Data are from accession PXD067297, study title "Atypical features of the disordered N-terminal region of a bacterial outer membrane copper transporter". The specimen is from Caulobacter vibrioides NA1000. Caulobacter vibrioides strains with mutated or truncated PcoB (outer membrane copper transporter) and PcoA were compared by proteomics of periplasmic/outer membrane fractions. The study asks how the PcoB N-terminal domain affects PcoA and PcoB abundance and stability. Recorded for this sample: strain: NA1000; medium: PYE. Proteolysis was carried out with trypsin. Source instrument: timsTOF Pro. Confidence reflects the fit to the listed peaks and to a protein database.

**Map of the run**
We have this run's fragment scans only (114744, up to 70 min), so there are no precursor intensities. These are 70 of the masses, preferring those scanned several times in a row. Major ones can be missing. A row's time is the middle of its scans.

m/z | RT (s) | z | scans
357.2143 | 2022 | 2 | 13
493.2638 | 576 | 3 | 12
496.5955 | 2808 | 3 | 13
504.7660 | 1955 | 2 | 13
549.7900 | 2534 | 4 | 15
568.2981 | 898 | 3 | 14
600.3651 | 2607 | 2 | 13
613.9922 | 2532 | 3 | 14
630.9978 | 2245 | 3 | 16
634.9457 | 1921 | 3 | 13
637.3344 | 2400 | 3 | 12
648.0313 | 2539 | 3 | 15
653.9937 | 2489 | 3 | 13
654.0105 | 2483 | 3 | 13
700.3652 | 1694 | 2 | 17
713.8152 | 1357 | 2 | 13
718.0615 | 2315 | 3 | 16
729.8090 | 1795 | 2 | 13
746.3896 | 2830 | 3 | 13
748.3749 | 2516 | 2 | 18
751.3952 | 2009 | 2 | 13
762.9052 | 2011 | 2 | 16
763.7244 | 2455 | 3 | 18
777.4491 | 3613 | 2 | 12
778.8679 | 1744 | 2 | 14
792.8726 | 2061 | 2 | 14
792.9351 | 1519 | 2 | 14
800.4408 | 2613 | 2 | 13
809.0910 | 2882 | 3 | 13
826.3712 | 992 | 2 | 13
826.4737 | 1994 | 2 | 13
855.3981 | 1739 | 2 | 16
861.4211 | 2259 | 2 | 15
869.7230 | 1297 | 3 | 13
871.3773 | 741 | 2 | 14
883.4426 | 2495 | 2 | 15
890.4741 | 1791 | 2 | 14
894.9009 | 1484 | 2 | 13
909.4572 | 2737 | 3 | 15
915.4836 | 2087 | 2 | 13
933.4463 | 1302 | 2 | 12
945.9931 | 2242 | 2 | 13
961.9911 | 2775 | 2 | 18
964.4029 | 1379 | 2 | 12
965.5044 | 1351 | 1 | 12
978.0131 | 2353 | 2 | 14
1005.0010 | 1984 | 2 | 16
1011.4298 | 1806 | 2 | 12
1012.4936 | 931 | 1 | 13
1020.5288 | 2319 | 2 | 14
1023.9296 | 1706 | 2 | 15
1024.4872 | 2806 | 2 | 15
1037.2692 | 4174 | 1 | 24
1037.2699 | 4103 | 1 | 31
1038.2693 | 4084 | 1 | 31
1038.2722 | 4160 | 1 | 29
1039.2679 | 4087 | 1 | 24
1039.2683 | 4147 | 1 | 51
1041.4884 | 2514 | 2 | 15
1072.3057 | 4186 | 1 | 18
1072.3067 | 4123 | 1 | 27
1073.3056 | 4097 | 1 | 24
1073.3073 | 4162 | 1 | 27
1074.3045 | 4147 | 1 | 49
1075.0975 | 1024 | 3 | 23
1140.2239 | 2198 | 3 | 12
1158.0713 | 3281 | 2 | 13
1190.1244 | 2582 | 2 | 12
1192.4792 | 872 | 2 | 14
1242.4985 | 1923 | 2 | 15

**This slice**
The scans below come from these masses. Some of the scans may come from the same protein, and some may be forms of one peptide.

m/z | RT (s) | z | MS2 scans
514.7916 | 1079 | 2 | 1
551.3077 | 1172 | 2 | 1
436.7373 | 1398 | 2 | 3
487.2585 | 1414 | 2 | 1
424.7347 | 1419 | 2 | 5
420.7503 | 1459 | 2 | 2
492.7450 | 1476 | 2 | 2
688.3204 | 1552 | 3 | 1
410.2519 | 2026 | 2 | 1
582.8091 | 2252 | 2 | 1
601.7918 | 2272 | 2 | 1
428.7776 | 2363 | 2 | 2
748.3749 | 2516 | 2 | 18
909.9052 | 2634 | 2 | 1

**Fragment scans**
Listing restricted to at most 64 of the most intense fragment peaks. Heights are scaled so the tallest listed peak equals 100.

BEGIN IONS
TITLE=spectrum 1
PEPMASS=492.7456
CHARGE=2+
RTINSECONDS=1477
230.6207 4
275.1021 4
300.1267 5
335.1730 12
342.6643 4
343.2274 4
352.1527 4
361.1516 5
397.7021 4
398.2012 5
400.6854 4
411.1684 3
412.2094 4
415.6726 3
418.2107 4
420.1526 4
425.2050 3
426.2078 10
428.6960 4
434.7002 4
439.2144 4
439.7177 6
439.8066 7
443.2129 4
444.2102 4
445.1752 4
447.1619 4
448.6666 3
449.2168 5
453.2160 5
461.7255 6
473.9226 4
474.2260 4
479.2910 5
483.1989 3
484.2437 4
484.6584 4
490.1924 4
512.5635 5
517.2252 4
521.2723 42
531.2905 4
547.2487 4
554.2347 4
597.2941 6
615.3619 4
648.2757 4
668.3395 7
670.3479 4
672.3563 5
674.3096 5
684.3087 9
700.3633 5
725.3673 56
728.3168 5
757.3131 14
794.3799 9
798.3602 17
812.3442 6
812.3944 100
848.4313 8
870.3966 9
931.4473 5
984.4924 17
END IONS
Fragment annotation: {"335.1730": "y3", "521.2723": "y5", "668.3395": "y6", "725.3673": "y7", "812.3944": "y8", "794.3799": "y8-H2O"}
ID: ATSGFSVGMK (confident)

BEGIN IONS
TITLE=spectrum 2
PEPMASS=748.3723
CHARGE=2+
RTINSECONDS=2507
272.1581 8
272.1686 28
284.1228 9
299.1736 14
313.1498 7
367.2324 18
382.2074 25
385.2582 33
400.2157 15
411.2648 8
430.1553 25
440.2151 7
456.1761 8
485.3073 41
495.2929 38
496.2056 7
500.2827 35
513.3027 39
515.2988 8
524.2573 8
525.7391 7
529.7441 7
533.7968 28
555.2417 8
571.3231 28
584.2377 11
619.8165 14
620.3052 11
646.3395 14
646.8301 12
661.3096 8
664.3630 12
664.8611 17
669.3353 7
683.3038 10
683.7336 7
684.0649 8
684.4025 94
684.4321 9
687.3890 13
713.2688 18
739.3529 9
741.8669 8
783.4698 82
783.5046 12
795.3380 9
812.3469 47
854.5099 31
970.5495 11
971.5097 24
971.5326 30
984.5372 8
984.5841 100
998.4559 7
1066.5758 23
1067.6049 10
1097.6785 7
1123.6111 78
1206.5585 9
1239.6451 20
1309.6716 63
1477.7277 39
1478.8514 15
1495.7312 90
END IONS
Fragment annotation: {"272.1686": "y2", "385.2582": "y3", "500.2827": "y4", "571.3231": "y5", "684.4025": "y6", "783.4698": "y7", "854.5099": "y8", "1066.5758": "y10", "533.7968": "y10++", "1123.6111": "y11", "619.8165": "y12++", "1309.6716": "y13", "430.1553": "b5", "713.2688": "b8", "812.3469": "b9", "646.3395": "y13-H2O++", "646.8301": "y13-NH3++", "1206.5585": "b13-H2O", "1495.7312": "precursor", "284.1228": "internal PDA"}
ID: GEADGPDAVLADIPR (confident)

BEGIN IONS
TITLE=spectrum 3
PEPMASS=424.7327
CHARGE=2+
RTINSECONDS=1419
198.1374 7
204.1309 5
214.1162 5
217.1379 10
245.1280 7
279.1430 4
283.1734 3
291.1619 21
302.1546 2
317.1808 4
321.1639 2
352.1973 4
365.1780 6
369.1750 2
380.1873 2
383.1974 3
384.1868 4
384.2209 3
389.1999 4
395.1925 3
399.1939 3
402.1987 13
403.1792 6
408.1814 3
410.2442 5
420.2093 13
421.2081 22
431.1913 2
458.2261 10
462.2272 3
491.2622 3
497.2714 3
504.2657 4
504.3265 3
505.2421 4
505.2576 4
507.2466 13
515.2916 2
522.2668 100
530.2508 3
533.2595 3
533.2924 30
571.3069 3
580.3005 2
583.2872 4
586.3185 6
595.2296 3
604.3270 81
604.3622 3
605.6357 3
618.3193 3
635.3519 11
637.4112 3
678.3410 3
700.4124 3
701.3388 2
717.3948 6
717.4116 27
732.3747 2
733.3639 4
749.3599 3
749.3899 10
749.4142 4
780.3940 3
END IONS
Fragment annotation: {"204.1309": "y2", "291.1619": "y3", "420.2093": "y4", "533.2924": "y5", "604.3270": "y6", "717.4116": "y7", "245.1280": "b2", "402.1987": "y4-H2O", "403.1792": "y4-NH3", "515.2916": "y5-H2O", "586.3185": "y6-H2O", "217.1379": "a2"}
ID: MLALESGK (confident)

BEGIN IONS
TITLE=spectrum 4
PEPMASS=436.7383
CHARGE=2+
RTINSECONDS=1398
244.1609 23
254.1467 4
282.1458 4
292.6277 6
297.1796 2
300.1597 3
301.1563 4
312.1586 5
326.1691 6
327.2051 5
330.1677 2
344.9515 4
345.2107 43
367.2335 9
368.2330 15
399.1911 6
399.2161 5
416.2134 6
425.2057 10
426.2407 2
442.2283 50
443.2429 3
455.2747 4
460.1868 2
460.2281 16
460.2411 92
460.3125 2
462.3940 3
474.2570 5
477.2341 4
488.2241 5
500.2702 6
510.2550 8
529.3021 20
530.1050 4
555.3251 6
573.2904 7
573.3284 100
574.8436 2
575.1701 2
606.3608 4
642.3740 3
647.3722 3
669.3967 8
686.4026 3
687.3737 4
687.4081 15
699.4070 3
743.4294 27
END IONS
Fragment annotation: {"244.1609": "y2", "345.2107": "y3", "460.2411": "y4", "573.3284": "y5", "686.4026": "y6", "743.4294": "y7", "300.1597": "b3", "327.2051": "y3-H2O", "442.2283": "y4-H2O", "282.1458": "b3-H2O", "510.2550": "b5-H2O", "330.1677": "internal IDT"}
ID: EGLIDTPK (confident)

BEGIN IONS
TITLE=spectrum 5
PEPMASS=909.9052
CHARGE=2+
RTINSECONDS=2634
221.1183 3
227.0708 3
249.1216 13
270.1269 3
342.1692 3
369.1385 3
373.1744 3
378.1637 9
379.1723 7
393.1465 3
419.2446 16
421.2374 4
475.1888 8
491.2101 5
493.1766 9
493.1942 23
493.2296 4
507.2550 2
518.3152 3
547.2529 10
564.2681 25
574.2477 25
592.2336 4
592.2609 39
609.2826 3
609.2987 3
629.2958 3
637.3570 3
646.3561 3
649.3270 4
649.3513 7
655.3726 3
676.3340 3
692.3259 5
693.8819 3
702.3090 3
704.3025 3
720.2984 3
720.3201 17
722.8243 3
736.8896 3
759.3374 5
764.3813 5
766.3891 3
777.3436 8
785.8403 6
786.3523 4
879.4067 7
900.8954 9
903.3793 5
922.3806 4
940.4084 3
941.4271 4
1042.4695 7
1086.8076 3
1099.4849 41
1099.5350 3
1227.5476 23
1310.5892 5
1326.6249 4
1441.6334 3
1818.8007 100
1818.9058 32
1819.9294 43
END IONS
Fragment annotation: {"419.2446": "y3", "518.3152": "y4", "649.3513": "y5", "764.3813": "y6", "879.4067": "y7", "1042.4695": "y8", "1099.4849": "y9", "1227.5476": "y10", "1326.6249": "y11", "1441.6334": "y12", "785.8403": "y13++", "249.1216": "b2", "378.1637": "b3", "493.1942": "b4", "592.2609": "b5", "720.3201": "b6", "777.3436": "b7", "940.4084": "b8", "475.1888": "b4-H2O", "574.2477": "b5-H2O", "702.3090": "b6-H2O", "759.3374": "b7-H2O", "922.3806": "b8-H2O", "564.2681": "a5", "692.3259": "a6", "900.8954": "precursor-H2O++", "1818.8007": "precursor", "491.2101": "internal FEDV"}
ID: TFEDVQGYDDMVMLR (confident)

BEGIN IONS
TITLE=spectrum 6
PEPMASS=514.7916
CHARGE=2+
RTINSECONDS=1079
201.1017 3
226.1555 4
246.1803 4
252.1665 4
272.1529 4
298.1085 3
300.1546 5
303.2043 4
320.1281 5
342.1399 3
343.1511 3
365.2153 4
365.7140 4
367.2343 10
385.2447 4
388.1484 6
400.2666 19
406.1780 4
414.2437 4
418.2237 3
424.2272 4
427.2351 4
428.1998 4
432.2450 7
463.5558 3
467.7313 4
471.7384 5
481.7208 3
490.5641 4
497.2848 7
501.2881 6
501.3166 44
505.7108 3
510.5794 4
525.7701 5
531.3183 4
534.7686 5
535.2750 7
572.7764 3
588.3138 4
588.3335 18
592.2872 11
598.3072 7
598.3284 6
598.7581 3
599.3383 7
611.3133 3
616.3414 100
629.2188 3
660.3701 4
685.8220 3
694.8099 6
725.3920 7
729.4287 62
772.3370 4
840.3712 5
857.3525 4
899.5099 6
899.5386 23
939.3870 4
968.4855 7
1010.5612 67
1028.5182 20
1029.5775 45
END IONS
Relative to scan 4, this peptide measures about 156.11 Da heavier. The peaks in common include scan 4's b3. Moved by the same mass: scan 4's y2 to 400.2666 (y3 here), y3 to 501.3166 (y4 here), y4 to 616.3414 (y5 here), y5 to 729.4287 (y6 here), y7 to 899.5386 (y8 here).
Fragment annotation: {"400.2666": "y3", "501.3166": "y4", "616.3414": "y5", "729.4287": "y6", "365.2153": "y6++", "899.5386": "y8", "300.1546": "b3", "598.3284": "y5-H2O", "611.3133": "b6-H2O", "226.1555": "internal PK"}
ID: EGLIDTPKR (confident)

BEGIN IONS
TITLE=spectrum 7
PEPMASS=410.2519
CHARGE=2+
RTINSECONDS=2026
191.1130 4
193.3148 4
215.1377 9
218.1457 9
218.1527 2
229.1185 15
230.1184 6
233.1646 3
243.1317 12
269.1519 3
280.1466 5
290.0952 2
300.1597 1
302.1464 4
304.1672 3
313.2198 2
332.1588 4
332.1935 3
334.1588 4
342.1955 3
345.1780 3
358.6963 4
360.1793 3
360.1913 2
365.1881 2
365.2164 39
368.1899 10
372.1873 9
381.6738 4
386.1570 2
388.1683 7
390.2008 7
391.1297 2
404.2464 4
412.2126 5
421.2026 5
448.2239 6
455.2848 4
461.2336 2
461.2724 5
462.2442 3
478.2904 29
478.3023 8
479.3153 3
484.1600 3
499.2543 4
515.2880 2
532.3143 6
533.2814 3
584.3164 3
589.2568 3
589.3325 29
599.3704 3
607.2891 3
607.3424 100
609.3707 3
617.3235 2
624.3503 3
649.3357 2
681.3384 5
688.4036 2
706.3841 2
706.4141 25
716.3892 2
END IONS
Fragment annotation: {"218.1527": "y2", "365.2164": "y3", "478.3023": "y4", "607.3424": "y5", "706.4141": "y6", "455.2848": "b4", "461.2724": "y4-NH3", "589.3325": "y5-H2O", "688.4036": "y6-H2O", "215.1377": "internal EI-CO", "229.1185": "internal VE", "243.1317": "internal EI", "332.1935": "internal IFA", "390.2008": "internal EIF"}
ID: LVEIFAK (confident)

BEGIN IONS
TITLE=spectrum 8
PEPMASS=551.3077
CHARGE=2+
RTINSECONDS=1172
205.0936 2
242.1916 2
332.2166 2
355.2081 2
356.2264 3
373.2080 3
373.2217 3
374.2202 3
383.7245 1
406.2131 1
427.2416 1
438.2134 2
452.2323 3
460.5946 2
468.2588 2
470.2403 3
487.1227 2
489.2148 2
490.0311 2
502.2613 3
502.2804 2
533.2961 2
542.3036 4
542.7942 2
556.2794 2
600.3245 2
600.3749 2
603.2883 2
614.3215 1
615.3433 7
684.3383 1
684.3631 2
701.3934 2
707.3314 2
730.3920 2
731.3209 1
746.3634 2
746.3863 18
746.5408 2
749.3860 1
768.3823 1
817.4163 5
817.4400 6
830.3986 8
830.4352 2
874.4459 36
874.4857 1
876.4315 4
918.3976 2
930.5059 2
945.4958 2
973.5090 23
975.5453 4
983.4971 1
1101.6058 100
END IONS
Fragment annotation: {"373.2217": "y3", "502.2613": "y4", "615.3433": "y5", "746.3863": "y6", "817.4163": "y7", "874.4459": "y8", "973.5090": "y9", "356.2264": "b4", "830.4352": "b8", "355.2081": "y3-H2O", "470.2403": "b5-NH3", "542.3036": "precursor-H2O++", "542.7942": "precursor-NH3++", "1101.6058": "precursor"}
ID: KVGAMIETPR (confident)

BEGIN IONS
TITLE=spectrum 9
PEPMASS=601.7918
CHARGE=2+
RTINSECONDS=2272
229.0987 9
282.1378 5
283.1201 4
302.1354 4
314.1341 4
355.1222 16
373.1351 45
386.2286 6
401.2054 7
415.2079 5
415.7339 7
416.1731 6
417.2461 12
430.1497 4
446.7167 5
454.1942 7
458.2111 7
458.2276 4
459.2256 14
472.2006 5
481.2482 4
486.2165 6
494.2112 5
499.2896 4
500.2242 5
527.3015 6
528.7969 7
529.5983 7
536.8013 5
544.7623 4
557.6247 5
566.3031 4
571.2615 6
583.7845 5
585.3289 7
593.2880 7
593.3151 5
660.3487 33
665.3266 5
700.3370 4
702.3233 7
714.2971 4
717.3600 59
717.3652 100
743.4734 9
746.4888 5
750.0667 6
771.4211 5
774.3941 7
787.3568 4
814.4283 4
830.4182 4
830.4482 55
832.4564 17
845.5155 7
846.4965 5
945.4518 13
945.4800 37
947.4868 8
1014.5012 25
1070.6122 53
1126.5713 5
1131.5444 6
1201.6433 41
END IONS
Fragment annotation: {"417.2461": "y3", "660.3487": "y5", "717.3652": "y6", "830.4482": "y7", "415.7339": "y7++", "945.4800": "y8", "1131.5444": "y10", "373.1351": "b4", "486.2165": "b5", "700.3370": "y6-NH3", "355.1222": "b4-H2O", "458.2276": "a5", "593.2880": "precursor-NH3++"}
ID: ADADIGGWLER (confident)

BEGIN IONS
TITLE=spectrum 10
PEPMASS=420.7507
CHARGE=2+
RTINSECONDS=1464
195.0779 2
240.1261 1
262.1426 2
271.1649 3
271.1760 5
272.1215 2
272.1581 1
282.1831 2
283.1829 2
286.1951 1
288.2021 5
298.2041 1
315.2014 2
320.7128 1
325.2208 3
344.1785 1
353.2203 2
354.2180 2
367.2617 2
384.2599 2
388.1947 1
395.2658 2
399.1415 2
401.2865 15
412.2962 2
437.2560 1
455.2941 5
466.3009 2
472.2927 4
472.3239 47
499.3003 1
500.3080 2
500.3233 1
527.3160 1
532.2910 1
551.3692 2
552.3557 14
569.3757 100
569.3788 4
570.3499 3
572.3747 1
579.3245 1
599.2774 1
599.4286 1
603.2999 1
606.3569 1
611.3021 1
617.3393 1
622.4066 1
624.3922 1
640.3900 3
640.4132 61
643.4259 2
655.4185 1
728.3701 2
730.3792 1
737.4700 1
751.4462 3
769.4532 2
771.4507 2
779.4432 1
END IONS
Fragment annotation: {"288.2021": "y2", "401.2865": "y3", "472.3239": "y4", "569.3757": "y5", "640.4132": "y6", "320.7128": "y6++", "769.4532": "y7", "272.1215": "b3", "271.1760": "y2-NH3", "384.2599": "y3-NH3", "455.2941": "y4-NH3", "751.4462": "y7-H2O", "282.1831": "internal PAL", "353.2203": "internal APAL", "395.2658": "internal PALI"}
ID: AEAPALIR (confident)

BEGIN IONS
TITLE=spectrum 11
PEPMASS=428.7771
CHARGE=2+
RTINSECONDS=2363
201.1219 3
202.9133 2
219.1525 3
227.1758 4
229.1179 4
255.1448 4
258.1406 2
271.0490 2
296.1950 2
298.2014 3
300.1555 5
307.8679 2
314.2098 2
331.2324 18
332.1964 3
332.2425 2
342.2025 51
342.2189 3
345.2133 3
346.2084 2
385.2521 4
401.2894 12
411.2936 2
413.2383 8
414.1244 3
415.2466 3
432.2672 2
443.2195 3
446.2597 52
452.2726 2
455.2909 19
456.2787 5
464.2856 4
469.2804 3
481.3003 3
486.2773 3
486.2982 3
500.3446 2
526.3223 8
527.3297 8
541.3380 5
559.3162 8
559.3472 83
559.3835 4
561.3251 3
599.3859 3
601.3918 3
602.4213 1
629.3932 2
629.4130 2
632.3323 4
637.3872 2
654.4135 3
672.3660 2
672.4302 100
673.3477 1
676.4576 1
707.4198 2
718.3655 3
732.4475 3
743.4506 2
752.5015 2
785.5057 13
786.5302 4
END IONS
Fragment annotation: {"331.2324": "y3", "446.2597": "y4", "559.3472": "y5", "672.4302": "y6", "785.5057": "y7", "411.2936": "b4", "526.3223": "b5", "201.1219": "y2-NH3", "314.2098": "y3-NH3", "541.3380": "y5-H2O", "654.4135": "y6-H2O", "227.1758": "internal LI", "229.1179": "internal ID", "300.1555": "internal DLA", "342.2025": "internal IID", "413.2383": "internal IDLA"}
ID: ALIIDLAK (confident)

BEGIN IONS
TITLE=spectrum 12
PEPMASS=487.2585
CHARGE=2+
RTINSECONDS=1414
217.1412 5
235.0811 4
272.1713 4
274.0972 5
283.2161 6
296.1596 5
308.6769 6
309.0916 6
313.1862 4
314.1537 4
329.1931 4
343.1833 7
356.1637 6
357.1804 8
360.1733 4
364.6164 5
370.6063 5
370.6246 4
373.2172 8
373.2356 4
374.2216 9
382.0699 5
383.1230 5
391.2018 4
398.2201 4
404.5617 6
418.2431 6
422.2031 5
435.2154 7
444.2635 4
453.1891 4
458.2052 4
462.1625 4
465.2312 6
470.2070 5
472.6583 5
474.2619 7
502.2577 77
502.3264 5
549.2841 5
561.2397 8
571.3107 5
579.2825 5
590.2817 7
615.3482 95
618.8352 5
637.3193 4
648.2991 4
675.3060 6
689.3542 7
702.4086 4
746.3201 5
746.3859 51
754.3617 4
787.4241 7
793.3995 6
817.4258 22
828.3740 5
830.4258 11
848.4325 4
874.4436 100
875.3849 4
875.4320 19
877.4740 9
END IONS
Compared with scan 8, the neutral mass is about 128.10 Da lighter. Recurring here: scan 8's y3, y4, y5, y6, y7 and y8.
Fragment annotation: {"272.1713": "y2", "373.2172": "y3", "502.2577": "y4", "615.3482": "y5", "746.3859": "y6", "817.4258": "y7", "874.4436": "y8"}
ID: VGAMIETPR (confident)

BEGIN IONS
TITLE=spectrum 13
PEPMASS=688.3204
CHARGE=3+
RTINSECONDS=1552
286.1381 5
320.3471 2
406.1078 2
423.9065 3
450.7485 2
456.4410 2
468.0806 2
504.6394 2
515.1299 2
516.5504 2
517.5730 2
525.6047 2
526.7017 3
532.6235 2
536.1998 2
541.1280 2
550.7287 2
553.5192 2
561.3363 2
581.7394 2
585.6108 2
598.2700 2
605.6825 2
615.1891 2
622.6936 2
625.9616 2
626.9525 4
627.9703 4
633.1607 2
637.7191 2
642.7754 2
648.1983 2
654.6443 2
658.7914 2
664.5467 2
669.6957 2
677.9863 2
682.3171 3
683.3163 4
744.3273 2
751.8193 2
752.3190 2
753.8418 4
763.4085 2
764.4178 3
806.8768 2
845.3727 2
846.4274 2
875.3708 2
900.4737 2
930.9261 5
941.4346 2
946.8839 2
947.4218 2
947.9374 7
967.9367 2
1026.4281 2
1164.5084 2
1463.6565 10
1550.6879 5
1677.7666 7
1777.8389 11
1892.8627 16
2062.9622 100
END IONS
Fragment annotation: {"561.3363": "y5", "763.4085": "y7", "900.4737": "y8", "450.7485": "y8++", "1463.6565": "y12", "1550.6879": "y13", "1777.8389": "y15", "1892.8627": "y16", "286.1381": "b3", "1026.4281": "b9", "751.8193": "b13++", "682.3171": "precursor-H2O+++", "2062.9622": "precursor", "752.3190": "b13++ iso1"}
ID: GIDVQSHC(cam)EHHMAPFLGK (probable)

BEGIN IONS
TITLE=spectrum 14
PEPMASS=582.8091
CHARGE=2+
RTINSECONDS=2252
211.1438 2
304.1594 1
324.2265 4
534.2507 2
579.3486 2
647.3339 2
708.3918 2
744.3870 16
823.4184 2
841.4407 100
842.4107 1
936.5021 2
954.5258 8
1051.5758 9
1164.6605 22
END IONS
Fragment annotation: {"579.3486": "y5", "708.3918": "y6", "936.5021": "y8"}
ID: EVDLEGVYLK (probable)
Probably co-isolated: IPIPPLTEER (2+), giving b2 211.1438, y2 304.1594, b3 324.2265, y4 534.2507, y5 647.3339, y6 744.3870, y7 841.4407, y8 954.5258, y9 1051.5758

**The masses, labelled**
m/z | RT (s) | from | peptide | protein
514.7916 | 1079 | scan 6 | EGLIDTPKR | folE
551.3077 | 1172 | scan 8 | KVGAMIETPR | ABC-type multidrug transport system, ATPase component (A0A0H3C936)
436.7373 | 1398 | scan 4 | EGLIDTPK | folE
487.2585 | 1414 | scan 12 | VGAMIETPR | ABC-type multidrug transport system, ATPase component (A0A0H3C936)
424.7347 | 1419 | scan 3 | MLALESGK | ABC-type multidrug transport system, ATPase component (A0A0H3C936)
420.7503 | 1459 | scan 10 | AEAPALIR | ABC-type multidrug transport system, ATPase component (A0A0H3C936)
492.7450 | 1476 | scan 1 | ATSGFSVGMK | ABC-type multidrug transport system, ATPase component (A0A0H3C936)
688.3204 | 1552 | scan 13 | GIDVQSHC(cam)EHHMAPFLGK | folE
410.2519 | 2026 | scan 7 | LVEIFAK | folE
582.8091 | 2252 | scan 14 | EVDLEGVYLK | ABC-type multidrug transport system, ATPase component (A0A0H3C936)
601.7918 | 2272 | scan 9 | ADADIGGWLER | ABC-type multidrug transport system, ATPase component (A0A0H3C936)
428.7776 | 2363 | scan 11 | ALIIDLAK | ABC-type multidrug transport system, ATPase component (A0A0H3C936)
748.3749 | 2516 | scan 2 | GEADGPDAVLADIPR | ABC-type multidrug transport system, ATPase component (A0A0H3C936)
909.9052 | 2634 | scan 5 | TFEDVQGYDDMVMLR | folE

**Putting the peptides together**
- Scans 1, 2, 3, 8, 9, 10, 11, 12 and 14: 9 peptides of ABC-type multidrug transport system, ATPase component (CCNA_01335, A0A0H3C936). These scans cover residues 76-85, 98-116, 126-135, 170-177, 243-265 and 281-290 of its 305 residues.
- Scans 4, 5, 6, 7 and 13: 5 peptides of GTP cyclohydrolase 1 (folE, Q9AAY3). These scans cover residues 50-58, 81-113 and 133-139 of its 212 residues.